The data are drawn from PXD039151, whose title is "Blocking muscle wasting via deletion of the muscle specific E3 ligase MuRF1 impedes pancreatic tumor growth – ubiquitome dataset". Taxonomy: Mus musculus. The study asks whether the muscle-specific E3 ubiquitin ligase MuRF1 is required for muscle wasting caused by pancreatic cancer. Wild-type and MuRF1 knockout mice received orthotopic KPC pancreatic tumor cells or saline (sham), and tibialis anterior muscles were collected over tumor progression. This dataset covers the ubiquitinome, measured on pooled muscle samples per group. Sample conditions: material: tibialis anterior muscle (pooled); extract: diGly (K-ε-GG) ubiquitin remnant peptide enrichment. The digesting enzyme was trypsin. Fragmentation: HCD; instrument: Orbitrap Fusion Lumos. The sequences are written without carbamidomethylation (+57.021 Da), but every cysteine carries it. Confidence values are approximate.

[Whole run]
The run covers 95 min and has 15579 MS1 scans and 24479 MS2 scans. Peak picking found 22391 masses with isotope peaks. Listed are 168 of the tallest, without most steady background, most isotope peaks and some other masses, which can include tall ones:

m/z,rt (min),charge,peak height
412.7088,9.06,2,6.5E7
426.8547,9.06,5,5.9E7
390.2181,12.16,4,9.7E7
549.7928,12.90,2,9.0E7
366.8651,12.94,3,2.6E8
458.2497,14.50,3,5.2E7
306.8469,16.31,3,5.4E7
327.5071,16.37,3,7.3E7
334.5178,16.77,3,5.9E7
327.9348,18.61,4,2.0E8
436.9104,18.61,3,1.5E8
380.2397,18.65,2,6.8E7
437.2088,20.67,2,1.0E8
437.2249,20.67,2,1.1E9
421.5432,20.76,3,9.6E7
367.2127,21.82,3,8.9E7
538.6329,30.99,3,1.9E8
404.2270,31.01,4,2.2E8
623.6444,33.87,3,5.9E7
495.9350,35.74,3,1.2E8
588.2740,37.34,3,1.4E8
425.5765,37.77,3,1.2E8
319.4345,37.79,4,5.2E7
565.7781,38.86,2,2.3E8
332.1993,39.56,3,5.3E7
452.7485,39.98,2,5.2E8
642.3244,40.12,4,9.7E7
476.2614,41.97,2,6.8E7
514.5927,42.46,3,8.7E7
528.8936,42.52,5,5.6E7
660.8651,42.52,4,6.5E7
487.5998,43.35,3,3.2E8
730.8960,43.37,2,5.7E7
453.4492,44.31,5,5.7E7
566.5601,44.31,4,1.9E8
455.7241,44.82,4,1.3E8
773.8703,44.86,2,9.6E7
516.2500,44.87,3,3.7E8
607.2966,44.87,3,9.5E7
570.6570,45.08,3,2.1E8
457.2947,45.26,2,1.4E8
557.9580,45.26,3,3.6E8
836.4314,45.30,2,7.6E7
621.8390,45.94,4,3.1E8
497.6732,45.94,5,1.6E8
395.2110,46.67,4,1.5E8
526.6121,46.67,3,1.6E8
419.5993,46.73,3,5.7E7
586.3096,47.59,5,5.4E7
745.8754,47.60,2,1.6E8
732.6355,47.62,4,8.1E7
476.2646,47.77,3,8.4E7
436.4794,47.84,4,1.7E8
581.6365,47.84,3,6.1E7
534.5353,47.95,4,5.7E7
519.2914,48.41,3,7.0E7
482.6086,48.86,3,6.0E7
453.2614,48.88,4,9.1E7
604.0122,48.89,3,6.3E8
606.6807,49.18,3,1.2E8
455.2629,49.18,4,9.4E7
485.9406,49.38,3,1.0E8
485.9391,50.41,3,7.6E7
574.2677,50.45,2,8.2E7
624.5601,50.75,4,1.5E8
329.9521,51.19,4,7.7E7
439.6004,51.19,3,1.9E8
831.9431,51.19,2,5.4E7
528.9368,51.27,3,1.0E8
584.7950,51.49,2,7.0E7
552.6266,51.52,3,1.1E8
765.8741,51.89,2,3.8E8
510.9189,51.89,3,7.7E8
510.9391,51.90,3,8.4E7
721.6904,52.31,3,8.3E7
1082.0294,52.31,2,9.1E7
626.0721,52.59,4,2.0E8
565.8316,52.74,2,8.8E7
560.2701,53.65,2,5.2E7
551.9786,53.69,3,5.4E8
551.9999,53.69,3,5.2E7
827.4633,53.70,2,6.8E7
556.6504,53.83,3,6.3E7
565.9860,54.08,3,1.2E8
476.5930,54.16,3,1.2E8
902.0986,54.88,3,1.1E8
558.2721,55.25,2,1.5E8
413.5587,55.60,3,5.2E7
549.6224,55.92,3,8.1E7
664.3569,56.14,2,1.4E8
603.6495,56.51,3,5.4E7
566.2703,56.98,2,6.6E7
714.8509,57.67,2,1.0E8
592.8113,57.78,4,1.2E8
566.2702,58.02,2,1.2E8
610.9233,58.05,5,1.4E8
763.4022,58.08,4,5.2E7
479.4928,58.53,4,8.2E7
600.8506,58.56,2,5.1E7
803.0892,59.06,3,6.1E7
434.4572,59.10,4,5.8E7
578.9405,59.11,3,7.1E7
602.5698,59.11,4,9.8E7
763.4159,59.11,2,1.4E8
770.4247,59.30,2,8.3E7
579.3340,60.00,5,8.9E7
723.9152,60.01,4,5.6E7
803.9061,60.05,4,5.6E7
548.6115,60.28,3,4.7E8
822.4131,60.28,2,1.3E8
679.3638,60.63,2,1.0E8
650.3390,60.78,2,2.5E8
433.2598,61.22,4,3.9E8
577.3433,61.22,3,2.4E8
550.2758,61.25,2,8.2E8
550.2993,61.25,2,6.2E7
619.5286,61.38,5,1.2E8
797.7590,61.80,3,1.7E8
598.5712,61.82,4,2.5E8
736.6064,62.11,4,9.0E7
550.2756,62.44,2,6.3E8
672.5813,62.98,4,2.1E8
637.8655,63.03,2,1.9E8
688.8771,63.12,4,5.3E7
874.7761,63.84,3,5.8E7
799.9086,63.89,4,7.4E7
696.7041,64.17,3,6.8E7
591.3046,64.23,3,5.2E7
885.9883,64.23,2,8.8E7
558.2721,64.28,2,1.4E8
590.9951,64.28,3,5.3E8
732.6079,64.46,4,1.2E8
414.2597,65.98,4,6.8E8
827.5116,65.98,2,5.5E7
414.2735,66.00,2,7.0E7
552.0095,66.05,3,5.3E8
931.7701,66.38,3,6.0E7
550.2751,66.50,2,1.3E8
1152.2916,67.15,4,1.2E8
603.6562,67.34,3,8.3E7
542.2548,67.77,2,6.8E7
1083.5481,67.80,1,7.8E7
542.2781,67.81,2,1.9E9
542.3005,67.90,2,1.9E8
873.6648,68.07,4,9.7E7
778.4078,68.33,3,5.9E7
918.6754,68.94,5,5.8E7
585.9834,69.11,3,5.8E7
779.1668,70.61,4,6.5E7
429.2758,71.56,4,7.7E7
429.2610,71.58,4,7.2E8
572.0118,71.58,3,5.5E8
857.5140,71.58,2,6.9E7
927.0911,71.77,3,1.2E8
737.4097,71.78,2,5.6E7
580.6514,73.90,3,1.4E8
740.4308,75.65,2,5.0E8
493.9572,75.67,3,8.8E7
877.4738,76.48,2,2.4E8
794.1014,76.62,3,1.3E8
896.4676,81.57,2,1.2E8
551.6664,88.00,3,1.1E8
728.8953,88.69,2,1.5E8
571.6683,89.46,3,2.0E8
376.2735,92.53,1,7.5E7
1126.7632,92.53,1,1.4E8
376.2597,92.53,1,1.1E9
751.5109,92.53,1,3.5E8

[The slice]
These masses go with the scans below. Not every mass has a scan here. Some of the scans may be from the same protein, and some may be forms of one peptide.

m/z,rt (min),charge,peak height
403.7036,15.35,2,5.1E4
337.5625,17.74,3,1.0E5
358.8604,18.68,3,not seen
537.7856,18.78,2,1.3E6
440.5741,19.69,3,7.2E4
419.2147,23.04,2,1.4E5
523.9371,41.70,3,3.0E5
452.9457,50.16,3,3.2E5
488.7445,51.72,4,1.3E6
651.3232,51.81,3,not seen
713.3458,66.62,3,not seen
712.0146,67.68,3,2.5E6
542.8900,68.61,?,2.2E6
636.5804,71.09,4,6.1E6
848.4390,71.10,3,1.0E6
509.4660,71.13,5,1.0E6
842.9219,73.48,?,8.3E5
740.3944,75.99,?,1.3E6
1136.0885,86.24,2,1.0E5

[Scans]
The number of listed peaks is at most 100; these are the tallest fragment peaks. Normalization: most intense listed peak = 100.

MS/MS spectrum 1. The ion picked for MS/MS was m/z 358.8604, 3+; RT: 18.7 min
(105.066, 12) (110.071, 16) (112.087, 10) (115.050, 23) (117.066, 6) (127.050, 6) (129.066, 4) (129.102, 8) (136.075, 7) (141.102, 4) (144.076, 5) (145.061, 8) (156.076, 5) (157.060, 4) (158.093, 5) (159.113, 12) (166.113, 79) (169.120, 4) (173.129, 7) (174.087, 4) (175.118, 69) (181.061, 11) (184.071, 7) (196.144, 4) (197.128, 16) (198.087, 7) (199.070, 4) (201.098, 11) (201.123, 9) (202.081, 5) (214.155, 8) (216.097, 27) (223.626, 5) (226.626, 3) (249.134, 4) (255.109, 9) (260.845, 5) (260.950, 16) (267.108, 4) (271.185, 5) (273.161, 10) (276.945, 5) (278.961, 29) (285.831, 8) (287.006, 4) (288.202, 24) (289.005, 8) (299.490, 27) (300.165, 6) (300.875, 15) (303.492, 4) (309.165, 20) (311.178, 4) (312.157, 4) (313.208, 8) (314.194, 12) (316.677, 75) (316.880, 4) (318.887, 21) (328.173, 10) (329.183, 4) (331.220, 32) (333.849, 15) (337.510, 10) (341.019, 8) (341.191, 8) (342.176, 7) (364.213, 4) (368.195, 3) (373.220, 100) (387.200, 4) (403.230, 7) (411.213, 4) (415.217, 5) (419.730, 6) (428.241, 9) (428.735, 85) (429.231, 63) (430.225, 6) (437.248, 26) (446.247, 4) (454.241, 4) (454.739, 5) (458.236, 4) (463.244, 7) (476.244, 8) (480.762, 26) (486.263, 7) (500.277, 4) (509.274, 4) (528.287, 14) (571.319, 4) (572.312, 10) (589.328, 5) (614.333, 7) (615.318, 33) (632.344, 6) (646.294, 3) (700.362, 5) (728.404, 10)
Assigned peaks: {"175.118": "y1 +R", "331.220": "y2 +R", "166.113": "y2²⁺", "446.247": "y3 +D", "223.626": "y3²⁺", "273.161": "y4²⁺ +V", "632.344": "y5 +S", "316.677": "y5²⁺", "373.220": "y6²⁺ +L", "437.248": "y7²⁺ +Q", "480.762": "y8²⁺ +S", "509.274": "y9²⁺ +G", "115.050": "b2 +GG", "202.081": "b3 +S", "158.093": "y1-NH3", "313.208": "y2-H2O", "314.194": "y2-NH3", "528.287": "y4-NH3", "614.333": "y5-H2O", "615.318": "y5-NH3", "728.404": "y6-NH3", "364.213": "y6-H2O²⁺", "428.735": "y7-NH3²⁺", "184.071": "b3-H2O", "174.087": "a3", "117.066": "int. GS-CO", "127.050": "int. GS-H2O", "145.061": "int. GS", "173.129": "int. LS-CO", "198.087": "int. SQ-H2O", "201.123": "int. LS", "216.097": "int. SQ", "329.183": "int. SQL", "415.217": "int. LSVD", "458.236": "int. SVDR", "112.087": "imm R-NH3"}
Candidate peptides:
* GGSQLSVDRR: 0.99
From: Peroxidasin homolog (Pxdn, Q3UQ28)

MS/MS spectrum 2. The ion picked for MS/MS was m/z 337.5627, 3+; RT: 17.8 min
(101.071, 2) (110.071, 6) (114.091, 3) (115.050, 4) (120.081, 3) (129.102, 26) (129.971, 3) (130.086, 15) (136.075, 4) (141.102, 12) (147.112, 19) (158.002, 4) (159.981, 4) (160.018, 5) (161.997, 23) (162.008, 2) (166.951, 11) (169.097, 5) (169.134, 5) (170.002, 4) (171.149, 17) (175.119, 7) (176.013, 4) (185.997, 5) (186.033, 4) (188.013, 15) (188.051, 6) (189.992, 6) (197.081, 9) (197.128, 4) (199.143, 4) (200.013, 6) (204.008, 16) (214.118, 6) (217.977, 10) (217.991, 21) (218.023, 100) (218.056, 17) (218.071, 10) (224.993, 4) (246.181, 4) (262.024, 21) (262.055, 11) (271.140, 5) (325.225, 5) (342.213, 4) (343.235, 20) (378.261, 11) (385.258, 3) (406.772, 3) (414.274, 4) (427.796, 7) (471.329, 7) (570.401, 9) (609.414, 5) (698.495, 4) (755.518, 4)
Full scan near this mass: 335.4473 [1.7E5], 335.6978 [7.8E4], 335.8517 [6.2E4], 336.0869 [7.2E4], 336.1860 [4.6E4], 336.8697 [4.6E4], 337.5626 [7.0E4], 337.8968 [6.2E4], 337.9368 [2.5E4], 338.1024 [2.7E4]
Assigned peaks: {"147.112": "y1 +K", "246.181": "y2 +V", "343.235": "y3 +P", "471.329": "y4 +K", "570.401": "y5 +V", "406.772": "y6²⁺ +K(gg)", "199.143": "b2 +VV", "129.102": "y1-H2O", "130.086": "y1-NH3", "325.225": "y3-H2O", "171.149": "a2"}
Candidate peptides:
* VVK(gg)VKPVK: 0.95
From: Histone H1.0 (H1-0, P10922)

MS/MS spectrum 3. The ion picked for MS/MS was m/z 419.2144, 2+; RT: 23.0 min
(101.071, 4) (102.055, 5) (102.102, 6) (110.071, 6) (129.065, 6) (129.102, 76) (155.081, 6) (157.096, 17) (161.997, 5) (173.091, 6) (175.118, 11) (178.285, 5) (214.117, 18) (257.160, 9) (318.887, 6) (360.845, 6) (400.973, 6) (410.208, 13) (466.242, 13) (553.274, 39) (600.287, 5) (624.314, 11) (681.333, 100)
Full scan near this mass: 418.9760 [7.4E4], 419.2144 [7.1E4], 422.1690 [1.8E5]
Assigned peaks: {"175.118": "y1 +R", "466.242": "y4 +GSF", "553.274": "y5 +S", "624.314": "y6 +A", "681.333": "y7 +G", "157.096": "b2 +GV", "214.117": "b3 +G", "129.102": "a2", "410.208": "parent-H2O²⁺", "101.071": "int. GA-CO", "129.065": "int. GA"}
Candidate peptides:
* GVGASGSFR: 0.99
From: Histone H1.0 (H1-0, P10922)

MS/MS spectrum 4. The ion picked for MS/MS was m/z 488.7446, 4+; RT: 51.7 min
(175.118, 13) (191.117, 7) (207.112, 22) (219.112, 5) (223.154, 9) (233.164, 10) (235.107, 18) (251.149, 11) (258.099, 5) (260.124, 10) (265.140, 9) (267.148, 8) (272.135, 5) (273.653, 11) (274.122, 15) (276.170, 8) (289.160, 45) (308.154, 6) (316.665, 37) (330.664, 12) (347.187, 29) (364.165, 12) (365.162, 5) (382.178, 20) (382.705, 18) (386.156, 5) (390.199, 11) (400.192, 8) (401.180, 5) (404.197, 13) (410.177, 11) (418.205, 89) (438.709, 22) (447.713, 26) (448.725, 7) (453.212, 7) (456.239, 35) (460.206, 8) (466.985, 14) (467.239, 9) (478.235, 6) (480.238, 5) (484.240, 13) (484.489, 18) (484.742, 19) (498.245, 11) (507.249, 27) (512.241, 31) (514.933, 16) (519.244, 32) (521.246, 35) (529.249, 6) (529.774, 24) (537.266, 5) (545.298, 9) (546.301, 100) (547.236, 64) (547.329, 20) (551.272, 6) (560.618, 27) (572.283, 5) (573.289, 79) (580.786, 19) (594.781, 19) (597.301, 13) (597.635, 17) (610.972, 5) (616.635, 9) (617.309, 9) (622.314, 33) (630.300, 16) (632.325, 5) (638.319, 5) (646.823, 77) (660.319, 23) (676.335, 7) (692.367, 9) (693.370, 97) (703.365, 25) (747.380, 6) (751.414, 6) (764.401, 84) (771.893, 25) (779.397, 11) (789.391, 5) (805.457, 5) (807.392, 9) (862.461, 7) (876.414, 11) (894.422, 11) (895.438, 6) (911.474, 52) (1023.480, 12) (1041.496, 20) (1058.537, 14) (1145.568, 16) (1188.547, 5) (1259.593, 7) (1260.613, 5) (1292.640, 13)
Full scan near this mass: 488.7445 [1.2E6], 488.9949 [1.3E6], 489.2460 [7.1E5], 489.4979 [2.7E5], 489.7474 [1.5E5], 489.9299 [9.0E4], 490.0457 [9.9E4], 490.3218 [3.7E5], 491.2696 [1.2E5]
Assigned peaks: {"175.118": "y1 +R", "289.160": "y2 +N", "418.205": "y3 +E", "546.301": "y4 +K", "273.653": "y4²⁺", "693.370": "y5 +F", "347.187": "y5²⁺", "764.401": "y6 +A", "382.705": "y6²⁺", "911.474": "y7 +F", "456.239": "y7²⁺", "1058.537": "y8 +F", "529.774": "y8²⁺", "1145.568": "y9 +S", "573.289": "y9²⁺", "1292.640": "y10 +F", "646.823": "y10²⁺", "703.365": "y11²⁺ +I", "771.893": "y12²⁺ +H", "514.933": "y12³⁺", "560.618": "y13³⁺ +H", "622.314": "y15³⁺ +GQ", "466.985": "y15⁴⁺", "410.177": "b4", "547.236": "b5 +H", "274.122": "b5²⁺", "660.319": "b6 +I", "330.664": "b6²⁺", "807.392": "b7 +F", "404.197": "b7²⁺", "894.422": "b8 +S", "447.713": "b8²⁺", "1041.496": "b9 +F", "521.246": "b9²⁺", "1188.547": "b10 +F", "594.781": "b10²⁺", "1259.593": "b11 +A", "630.300": "b11²⁺", "272.135": "y2-NH3", "400.192": "y3-H2O", "401.180": "y3-NH3", "265.140": "y4-NH3²⁺", "676.335": "y5-NH3", "747.380": "y6-NH3", "876.414": "b8-H2O", "438.709": "b8-H2O²⁺", "1023.480": "b9-H2O", "512.241": "b9-H2O²⁺", "519.244": "a5", "632.325": "a6", "779.397": "a7", "484.240": "parent-H2O⁴⁺", "484.489": "parent-NH3⁴⁺", "191.117": "int. FA-CO", "207.112": "int. FS-CO", "219.112": "int. FA", "223.154": "int. HI-CO", "235.107": "int. FS", "251.149": "int. HI", "276.170": "int. FK", "364.165": "int. FSF-H2O", "382.178": "int. FSF", "453.212": "int. SFFA", "460.206": "int. GQHH", "467.239": "y15⁴⁺ iso1", "484.742": "parent-NH3⁴⁺ iso1"}
Candidate peptides:
* SGQHHIFSFFAFKENR: 0.99
From: Ankyrin-2 (Ank2, Q8C8R3)

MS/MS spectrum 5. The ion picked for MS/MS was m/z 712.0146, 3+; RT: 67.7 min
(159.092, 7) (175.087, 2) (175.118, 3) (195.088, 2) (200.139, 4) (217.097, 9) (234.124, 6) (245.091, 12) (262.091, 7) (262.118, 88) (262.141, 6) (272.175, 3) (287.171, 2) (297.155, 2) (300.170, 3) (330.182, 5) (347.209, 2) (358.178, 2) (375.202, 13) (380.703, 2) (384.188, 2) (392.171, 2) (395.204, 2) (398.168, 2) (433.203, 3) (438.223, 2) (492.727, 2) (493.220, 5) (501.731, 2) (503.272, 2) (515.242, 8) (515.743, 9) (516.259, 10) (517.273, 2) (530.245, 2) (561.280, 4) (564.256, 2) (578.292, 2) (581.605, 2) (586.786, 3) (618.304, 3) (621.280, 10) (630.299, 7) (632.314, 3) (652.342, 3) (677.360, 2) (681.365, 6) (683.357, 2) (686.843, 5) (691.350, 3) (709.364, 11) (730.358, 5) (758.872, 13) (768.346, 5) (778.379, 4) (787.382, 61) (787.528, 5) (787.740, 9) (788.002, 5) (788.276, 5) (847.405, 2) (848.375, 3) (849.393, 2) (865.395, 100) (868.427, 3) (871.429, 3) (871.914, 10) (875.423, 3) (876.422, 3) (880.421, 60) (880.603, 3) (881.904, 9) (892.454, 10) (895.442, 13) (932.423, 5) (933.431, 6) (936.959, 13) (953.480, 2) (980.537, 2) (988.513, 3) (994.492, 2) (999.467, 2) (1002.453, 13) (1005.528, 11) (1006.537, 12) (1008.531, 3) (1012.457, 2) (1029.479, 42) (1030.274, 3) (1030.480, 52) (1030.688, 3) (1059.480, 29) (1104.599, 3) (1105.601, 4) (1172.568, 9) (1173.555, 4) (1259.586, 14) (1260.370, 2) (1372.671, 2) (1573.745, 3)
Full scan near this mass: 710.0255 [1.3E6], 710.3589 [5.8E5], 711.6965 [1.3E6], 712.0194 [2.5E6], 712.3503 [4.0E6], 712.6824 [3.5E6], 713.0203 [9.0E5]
Assigned peaks: {"175.118": "y1 +R", "392.171": "y3 +GC", "493.220": "y4 +T", "564.256": "y5 +A", "621.280": "y6 +G", "768.346": "y7 +F", "865.395": "y8 +P", "433.203": "y8²⁺", "1002.453": "y9 +H", "501.731": "y9²⁺", "1059.480": "y10 +G", "530.245": "y10²⁺", "1172.568": "y11 +L", "586.786": "y11²⁺", "1259.586": "y12 +S", "630.299": "y12²⁺", "1372.671": "y13 +L", "686.843": "y13²⁺", "730.358": "y14²⁺ +S", "758.872": "y15²⁺ +G", "1573.745": "y16 +G", "787.382": "y16²⁺", "880.421": "y17²⁺ +W", "936.959": "y18²⁺ +I", "262.118": "b2 +FN", "375.202": "b3 +I", "561.280": "b4 +W", "618.304": "b5 +G", "848.375": "y8-NH3", "492.727": "y9-H2O²⁺", "778.379": "y16-H2O²⁺", "871.914": "y17-NH3²⁺", "245.091": "b2-NH3", "358.178": "b3-NH3", "234.124": "a2", "347.209": "a3", "195.088": "int. GH", "272.175": "int. IW-CO", "300.170": "int. IW", "395.204": "int. SLGH", "159.092": "imm W"}
Candidate peptides:
* FNIWGGSLSLGHPFGATGCR: 0.99
From: Trifunctional enzyme subunit beta, mitochondrial (Hadhb, Q99JY0)

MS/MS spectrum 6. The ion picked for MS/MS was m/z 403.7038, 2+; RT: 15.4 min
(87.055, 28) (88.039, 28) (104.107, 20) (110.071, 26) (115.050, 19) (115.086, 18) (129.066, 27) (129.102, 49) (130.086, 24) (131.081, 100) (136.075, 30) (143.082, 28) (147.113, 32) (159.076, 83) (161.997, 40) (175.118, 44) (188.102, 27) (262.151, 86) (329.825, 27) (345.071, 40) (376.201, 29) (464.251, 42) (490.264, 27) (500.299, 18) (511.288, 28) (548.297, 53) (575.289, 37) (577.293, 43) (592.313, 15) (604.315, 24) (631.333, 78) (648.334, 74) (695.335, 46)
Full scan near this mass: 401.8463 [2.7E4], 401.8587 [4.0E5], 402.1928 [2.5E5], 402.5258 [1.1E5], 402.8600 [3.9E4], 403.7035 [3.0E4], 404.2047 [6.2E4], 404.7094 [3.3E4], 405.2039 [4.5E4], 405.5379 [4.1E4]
Assigned peaks: {"175.118": "y1 +R", "262.151": "y2 +S", "490.264": "y4 +DL", "648.334": "y6 +SA", "159.076": "b2 +SA", "131.081": "a2", "88.039": "imm D"}
Candidate peptides:
* SASADLSR: 0.55
* something unlisted: 0.45
From: Microtubule-associated protein 4 (Map4, P27546), if the peptide is right

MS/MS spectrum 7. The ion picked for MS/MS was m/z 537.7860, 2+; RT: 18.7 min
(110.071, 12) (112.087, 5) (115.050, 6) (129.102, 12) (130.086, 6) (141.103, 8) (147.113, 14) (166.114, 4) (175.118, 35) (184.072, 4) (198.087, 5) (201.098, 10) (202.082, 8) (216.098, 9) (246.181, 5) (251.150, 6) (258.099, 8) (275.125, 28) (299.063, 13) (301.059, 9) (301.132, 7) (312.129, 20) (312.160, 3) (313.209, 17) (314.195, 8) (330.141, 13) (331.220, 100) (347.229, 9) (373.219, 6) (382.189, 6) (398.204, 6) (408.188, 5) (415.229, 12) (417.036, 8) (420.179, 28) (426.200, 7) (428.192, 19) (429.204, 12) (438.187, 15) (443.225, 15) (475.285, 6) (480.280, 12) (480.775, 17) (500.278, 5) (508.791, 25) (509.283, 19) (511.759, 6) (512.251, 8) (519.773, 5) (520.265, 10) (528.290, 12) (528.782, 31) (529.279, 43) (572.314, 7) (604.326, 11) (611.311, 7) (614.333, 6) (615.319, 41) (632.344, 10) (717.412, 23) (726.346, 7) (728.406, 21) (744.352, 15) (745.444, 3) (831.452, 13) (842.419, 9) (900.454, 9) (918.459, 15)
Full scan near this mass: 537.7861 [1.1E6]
The same neutral mass as scan 1, at another charge and at about the same time. Shared peaks include that scan's b2, b3, y1, y2, y5 and y6²⁺.
Assigned peaks: {"175.118": "y1 +R", "331.220": "y2 +R", "632.344": "y5 +SVD", "373.219": "y6²⁺ +L", "115.050": "b2 +GG", "202.082": "b3 +S", "330.141": "b4 +Q", "443.225": "b5 +L", "744.352": "b8 +SVD", "900.454": "b9 +R", "313.209": "y2-H2O", "314.195": "y2-NH3", "528.290": "y4-NH3", "614.333": "y5-H2O", "615.319": "y5-NH3", "728.406": "y6-NH3", "184.072": "b3-H2O", "312.129": "b4-H2O", "426.200": "b5-NH3", "512.251": "b6-H2O", "611.311": "b7-H2O", "726.346": "b8-H2O", "415.229": "a5", "528.782": "parent-H2O²⁺", "198.087": "int. SQ-H2O", "216.098": "int. SQ", "112.087": "imm R-NH3"}
Candidate peptides:
* GGSQLSVDRR: 0.99
From: Peroxidasin homolog (Pxdn, Q3UQ28)

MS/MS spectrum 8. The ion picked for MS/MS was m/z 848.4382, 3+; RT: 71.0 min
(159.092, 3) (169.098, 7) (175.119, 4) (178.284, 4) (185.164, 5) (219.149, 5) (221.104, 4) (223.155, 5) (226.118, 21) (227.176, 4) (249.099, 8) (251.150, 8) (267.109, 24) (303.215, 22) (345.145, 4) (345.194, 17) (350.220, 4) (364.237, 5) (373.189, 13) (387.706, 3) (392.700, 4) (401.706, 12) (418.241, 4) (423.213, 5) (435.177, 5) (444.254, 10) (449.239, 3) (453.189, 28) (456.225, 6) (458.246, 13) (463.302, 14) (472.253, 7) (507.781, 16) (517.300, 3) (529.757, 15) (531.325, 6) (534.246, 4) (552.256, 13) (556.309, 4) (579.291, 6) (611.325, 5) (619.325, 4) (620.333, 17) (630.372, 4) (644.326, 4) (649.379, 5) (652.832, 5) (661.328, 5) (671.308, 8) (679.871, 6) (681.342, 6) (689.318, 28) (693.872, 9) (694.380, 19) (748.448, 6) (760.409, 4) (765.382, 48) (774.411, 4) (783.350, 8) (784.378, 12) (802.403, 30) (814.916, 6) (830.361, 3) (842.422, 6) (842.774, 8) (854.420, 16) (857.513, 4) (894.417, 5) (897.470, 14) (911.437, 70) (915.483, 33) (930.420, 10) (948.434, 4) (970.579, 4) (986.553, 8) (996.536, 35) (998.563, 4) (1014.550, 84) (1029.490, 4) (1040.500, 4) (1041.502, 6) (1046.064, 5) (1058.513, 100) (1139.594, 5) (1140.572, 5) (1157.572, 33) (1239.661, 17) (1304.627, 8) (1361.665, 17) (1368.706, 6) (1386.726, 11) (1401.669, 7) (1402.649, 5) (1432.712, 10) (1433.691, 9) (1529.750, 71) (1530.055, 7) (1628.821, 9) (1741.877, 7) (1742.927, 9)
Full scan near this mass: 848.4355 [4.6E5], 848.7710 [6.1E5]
Assigned peaks: {"303.215": "y2 +RK", "418.241": "y3 +D", "531.325": "y4 +L", "694.380": "y5 +Y", "854.420": "y6 +C", "911.437": "y7 +G", "456.225": "y7²⁺", "1058.513": "y8 +F", "529.757": "y8²⁺", "1157.572": "y9 +V", "579.291": "y9²⁺", "1304.627": "y10 +F", "652.832": "y10²⁺", "1361.665": "y11 +G", "681.342": "y11²⁺", "1432.712": "y12 +A", "1529.750": "y13 +P", "765.382": "y13²⁺", "1628.821": "y14 +V", "814.916": "y14²⁺", "1741.877": "y15 +L", "996.536": "y17²⁺ +HI", "1046.064": "y18²⁺ +V", "267.109": "b2 +EH", "453.189": "b3 +W", "552.256": "b4 +V", "689.318": "b5 +H", "802.403": "b6 +I", "401.706": "b6²⁺", "915.483": "b7 +L", "458.246": "b7²⁺", "1014.550": "b8 +V", "507.781": "b8²⁺", "556.309": "b9²⁺ +P", "1239.661": "b11 +AG", "620.333": "b11²⁺", "1386.726": "b12 +F", "693.872": "b12²⁺", "894.417": "y7-NH3", "1040.500": "y8-H2O", "1041.502": "y8-NH3", "1140.572": "y9-NH3", "644.326": "y10-NH3²⁺", "249.099": "b2-H2O", "435.177": "b3-H2O", "534.246": "b4-H2O", "671.308": "b5-H2O", "784.378": "b6-H2O", "392.700": "b6-H2O²⁺", "897.470": "b7-H2O", "449.239": "b7-H2O²⁺", "611.325": "b11-H2O²⁺", "1368.706": "b12-H2O", "986.553": "a8", "842.422": "parent-H2O³⁺", "842.774": "parent-NH3³⁺", "169.098": "int. PA", "223.155": "int. HI-CO", "226.118": "int. PAG", "227.176": "int. IL", "251.150": "int. HI", "350.220": "int. VHI", "364.237": "int. HIL", "373.189": "int. PAGF", "423.213": "int. HWV", "463.302": "int. VHIL", "472.253": "int. PAGFV", "619.325": "int. PAGFVF", "159.092": "imm W"}
Candidate peptides:
* EHWVHILVPAGFVFGCYLDRK: 0.99
From: NADH dehydrogenase [ubiquinone] 1 beta subcomplex subunit 1 (Ndufb1, P0DN34)

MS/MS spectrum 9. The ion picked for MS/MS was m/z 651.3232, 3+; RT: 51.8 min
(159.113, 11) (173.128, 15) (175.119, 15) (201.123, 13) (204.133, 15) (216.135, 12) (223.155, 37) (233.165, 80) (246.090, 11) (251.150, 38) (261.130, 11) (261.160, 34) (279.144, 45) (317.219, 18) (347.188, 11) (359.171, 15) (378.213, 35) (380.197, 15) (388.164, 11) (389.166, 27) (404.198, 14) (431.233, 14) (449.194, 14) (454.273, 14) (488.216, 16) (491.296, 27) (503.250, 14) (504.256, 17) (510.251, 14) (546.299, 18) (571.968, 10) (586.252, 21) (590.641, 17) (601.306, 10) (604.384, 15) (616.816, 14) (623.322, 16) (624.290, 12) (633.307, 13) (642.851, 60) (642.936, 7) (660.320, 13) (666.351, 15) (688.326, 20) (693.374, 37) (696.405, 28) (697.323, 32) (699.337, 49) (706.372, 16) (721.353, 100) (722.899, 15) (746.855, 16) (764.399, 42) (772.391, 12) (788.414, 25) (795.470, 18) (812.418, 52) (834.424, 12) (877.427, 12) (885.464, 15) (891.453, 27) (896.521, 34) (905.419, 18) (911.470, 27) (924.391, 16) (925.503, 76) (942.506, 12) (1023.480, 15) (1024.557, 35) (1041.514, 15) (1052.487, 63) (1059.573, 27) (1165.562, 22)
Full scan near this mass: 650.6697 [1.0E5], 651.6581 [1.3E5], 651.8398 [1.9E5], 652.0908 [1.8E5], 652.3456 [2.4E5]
The same neutral mass as scan 4, in a different charge state and at about the same time. Shared peaks include that scan's b6, b7²⁺, y1, y4, y5, y5²⁺, y6 and y7.
Assigned peaks: {"175.119": "y1 +R", "546.299": "y4 +KEN", "693.374": "y5 +F", "347.188": "y5²⁺", "764.399": "y6 +A", "911.470": "y7 +F", "660.320": "b6", "404.198": "b7²⁺ +F", "1041.514": "y8-NH3", "1023.480": "b9-H2O"}
Candidate peptides:
* SGQHHIFSFFAFKENR: 0.90
From: Ankyrin-2 (Ank2, Q8C8R3)

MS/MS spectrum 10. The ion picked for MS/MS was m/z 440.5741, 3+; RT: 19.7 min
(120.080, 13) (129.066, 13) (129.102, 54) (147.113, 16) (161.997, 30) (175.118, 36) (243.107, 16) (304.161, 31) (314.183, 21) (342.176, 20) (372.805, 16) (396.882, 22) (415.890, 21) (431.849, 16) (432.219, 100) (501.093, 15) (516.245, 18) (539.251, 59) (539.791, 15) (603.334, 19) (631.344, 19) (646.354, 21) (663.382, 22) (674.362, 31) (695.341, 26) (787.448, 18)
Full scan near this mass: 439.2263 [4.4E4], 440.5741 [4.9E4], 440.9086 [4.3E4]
Assigned peaks: {"175.118": "y1 +R", "304.161": "y2 +E", "432.219": "y3 +Q", "674.362": "y4 +K(gg)", "787.448": "y5 +L", "646.354": "b5", "516.245": "b4-NH3", "120.080": "imm F"}
Candidate peptides:
* KFEQLK(gg)QER: 0.99
From: Polyadenylate-binding protein (Pabpc4, Q6PHQ9)

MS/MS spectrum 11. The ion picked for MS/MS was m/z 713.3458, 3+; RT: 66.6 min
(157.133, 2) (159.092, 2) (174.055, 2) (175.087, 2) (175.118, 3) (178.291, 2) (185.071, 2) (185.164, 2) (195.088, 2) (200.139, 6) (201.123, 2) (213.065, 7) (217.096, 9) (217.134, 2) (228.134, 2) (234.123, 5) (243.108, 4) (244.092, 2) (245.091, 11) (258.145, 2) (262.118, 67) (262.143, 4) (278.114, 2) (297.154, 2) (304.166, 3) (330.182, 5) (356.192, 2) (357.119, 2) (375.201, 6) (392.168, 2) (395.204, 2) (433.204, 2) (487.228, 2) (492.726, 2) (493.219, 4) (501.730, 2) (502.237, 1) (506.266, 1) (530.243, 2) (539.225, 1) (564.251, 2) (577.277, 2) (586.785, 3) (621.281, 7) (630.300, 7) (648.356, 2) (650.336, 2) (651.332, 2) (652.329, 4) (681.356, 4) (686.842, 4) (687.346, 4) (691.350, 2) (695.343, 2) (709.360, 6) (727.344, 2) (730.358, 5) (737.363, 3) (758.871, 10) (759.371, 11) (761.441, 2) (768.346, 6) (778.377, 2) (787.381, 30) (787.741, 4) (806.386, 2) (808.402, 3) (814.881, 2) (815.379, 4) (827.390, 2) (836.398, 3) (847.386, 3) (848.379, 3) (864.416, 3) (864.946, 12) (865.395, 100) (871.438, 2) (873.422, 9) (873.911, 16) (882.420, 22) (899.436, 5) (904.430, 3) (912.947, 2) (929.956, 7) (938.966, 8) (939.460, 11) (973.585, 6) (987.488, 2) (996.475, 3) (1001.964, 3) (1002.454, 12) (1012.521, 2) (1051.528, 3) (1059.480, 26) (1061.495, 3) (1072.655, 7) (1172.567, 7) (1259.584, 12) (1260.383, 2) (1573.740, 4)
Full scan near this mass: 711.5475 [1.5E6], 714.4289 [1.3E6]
Against scan 5, this peptide measures about 3.99 Da heavier. Shared peaks include that scan's y11²⁺, y12, y12²⁺, y13²⁺, y14²⁺, y15²⁺, y16 and y16²⁺. Moved by the same mass, divided by the ion's charge: scan 5's y17²⁺ to 882.420, y18²⁺ to 938.966.
Assigned peaks: {"175.118": "y1 +R", "392.168": "y3 +GC", "493.219": "y4 +T", "564.251": "y5 +A", "621.281": "y6 +G", "768.346": "y7 +F", "865.395": "y8 +P", "433.204": "y8²⁺", "1002.454": "y9 +H", "501.730": "y9²⁺", "1059.480": "y10 +G", "530.243": "y10²⁺", "1172.567": "y11 +L", "586.785": "y11²⁺", "1259.584": "y12 +S", "630.300": "y12²⁺", "686.842": "y13²⁺ +L", "730.358": "y14²⁺ +S", "758.871": "y15²⁺ +G", "1573.740": "y16 +G", "787.381": "y16²⁺", "882.420": "y17²⁺ +W(kyn)", "938.966": "y18²⁺ +I", "262.118": "b2 +FN", "375.201": "b3 +I", "759.371": "b14²⁺", "847.386": "y8-H2O", "848.379": "y8-NH3", "492.726": "y9-H2O²⁺", "778.377": "y16-H2O²⁺", "873.422": "y17-H2O²⁺", "873.911": "y17-NH3²⁺", "929.956": "y18-H2O²⁺", "245.091": "b2-NH3", "234.123": "a2", "195.088": "int. GH", "200.139": "int. NI-CO", "201.123": "int. SL", "228.134": "int. NI", "258.145": "int. GSL", "304.166": "int. IW(kyn)", "395.204": "int. SLGH", "159.092": "imm W", "687.346": "y13²⁺ iso1", "939.460": "y18²⁺ iso1"}
Candidate peptides:
* FNIW(kyn)GGSLSLGHPFGATGCR: 0.90
From: Trifunctional enzyme subunit beta, mitochondrial (Hadhb, Q99JY0)

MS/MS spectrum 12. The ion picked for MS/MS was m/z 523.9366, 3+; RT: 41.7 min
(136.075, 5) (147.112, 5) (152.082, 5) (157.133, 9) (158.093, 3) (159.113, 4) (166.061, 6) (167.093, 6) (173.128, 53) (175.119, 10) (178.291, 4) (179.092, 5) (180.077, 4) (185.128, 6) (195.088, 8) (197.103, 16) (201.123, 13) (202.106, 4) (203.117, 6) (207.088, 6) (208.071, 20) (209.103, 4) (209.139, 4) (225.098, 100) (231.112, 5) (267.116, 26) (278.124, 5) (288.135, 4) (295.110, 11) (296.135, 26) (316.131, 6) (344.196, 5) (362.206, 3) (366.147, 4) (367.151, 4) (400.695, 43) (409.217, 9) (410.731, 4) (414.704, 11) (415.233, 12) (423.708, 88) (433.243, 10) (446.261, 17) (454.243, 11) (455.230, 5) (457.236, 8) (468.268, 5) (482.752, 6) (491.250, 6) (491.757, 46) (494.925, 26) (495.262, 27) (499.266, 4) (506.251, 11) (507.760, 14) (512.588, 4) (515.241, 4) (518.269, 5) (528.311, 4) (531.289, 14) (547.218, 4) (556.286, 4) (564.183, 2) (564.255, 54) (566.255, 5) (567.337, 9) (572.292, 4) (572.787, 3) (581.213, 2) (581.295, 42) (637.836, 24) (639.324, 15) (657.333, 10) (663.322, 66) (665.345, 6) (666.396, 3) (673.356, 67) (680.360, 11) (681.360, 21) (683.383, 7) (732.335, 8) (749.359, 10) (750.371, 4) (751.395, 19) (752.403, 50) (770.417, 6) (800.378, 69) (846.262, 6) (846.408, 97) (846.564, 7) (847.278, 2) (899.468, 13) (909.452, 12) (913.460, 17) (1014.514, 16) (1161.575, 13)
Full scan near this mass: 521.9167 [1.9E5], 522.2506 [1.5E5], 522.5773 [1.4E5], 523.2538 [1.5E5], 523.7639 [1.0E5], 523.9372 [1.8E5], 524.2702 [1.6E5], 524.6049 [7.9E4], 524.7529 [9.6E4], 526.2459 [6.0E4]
Assigned peaks: {"175.119": "y1 +R", "564.255": "y4 +CQT", "663.322": "y5 +V", "800.378": "y6 +H", "400.695": "y6²⁺", "913.460": "y7 +I", "457.236": "y7²⁺", "1014.514": "y8 +T", "507.760": "y8²⁺", "1161.575": "y9 +F", "581.295": "y9²⁺", "637.836": "y10²⁺ +I", "673.356": "y11²⁺ +A", "494.925": "y12³⁺ +H", "225.098": "b2 +SH", "296.135": "b3 +A", "409.217": "b4 +I", "556.286": "b5 +F", "657.333": "b6 +T", "770.417": "b7 +I", "454.243": "b8²⁺ +H", "158.093": "y1-NH3", "572.292": "y9-H2O²⁺", "572.787": "y9-NH3²⁺", "207.088": "b2-H2O", "278.124": "b3-H2O", "639.324": "b6-H2O", "752.403": "b7-H2O", "197.103": "a2", "157.133": "int. AI-CO", "185.128": "int. AI", "209.103": "int. HA", "344.196": "int. IFT-H2O", "362.206": "int. IFT", "433.243": "int. AIFT", "499.266": "int. FTIH", "495.262": "y12³⁺ iso1"}
Candidate peptides:
* SHAIFTIHVCQTR: 0.99
From: Kinesin-like protein KIF21A (Kif21a, Q9QXL2)
Likely co-fragmented peptide: M(ox)FASFPTTK, charge 2, m/z 523.25; its peaks: y1 147.112, b2 295.110, b3 366.147, y4 446.261, y6 680.360, y7 751.395

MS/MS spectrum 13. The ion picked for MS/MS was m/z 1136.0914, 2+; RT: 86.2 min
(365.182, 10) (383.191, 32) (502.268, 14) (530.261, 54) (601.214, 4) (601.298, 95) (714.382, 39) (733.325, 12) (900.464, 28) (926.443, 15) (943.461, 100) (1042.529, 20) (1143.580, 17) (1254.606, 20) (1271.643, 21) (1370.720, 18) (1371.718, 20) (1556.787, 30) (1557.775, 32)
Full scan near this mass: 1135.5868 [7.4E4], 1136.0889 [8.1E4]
Assigned peaks: no assignments
Candidate peptides: none found

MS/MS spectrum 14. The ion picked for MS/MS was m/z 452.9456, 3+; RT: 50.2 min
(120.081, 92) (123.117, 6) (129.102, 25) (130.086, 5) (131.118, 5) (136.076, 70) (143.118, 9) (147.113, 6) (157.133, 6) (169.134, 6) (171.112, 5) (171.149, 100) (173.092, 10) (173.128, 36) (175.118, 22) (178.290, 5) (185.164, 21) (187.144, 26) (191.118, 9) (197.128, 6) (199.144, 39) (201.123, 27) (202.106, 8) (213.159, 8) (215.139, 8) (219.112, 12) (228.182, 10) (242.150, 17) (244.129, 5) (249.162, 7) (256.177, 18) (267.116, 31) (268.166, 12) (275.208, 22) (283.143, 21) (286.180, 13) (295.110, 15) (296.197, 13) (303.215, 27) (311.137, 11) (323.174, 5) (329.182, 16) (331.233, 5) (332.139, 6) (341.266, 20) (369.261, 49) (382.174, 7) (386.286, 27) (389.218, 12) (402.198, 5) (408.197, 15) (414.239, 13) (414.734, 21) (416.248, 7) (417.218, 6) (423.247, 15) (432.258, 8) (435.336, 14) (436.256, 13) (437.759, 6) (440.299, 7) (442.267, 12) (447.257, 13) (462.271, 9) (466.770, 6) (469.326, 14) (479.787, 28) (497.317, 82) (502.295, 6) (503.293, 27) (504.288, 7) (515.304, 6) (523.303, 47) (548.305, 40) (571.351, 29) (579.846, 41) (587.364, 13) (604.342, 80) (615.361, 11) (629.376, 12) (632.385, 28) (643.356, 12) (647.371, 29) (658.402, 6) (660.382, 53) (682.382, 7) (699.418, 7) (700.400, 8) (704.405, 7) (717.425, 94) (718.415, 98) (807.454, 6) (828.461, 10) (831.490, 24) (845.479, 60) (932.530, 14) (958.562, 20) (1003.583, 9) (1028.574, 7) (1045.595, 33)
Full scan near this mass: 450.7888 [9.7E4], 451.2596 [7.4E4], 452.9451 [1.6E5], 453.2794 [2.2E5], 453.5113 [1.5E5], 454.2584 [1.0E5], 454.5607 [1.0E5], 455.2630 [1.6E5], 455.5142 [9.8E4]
Assigned peaks: no assignments
Candidate peptides: no peptide assigned

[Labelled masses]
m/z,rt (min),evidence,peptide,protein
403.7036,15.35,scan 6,SASADLSR (uncertain),"Map4, if the peptide is right"
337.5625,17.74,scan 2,VVK(gg)VKPVK,H1-0
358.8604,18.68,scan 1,GGSQLSVDRR,Pxdn
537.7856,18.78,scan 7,GGSQLSVDRR,Pxdn
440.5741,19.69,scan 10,KFEQLK(gg)QER,Pabpc4
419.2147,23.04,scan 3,GVGASGSFR,H1-0
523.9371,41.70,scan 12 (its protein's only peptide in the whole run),SHAIFTIHVCQTR,Kif21a (rests on one peptide)
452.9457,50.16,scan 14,unknown,-
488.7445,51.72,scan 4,SGQHHIFSFFAFKENR,Ank2
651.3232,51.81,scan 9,SGQHHIFSFFAFKENR,Ank2
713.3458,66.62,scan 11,FNIW(kyn)GGSLSLGHPFGATGCR,Hadhb
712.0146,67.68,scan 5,FNIWGGSLSLGHPFGATGCR,Hadhb
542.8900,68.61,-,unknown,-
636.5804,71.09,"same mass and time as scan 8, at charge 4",EHWVHILVPAGFVFGCYLDRK,Ndufb1
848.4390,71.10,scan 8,EHWVHILVPAGFVFGCYLDRK,Ndufb1
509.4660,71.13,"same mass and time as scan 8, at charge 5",EHWVHILVPAGFVFGCYLDRK,Ndufb1
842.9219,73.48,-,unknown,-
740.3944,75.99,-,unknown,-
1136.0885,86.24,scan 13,unknown,-

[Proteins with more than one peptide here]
- Scans 2 and 3: 2 peptides of Histone H1.0 (H1-0, P10922). These scans cover residues 86-94 and 162-169 of its 194 residues.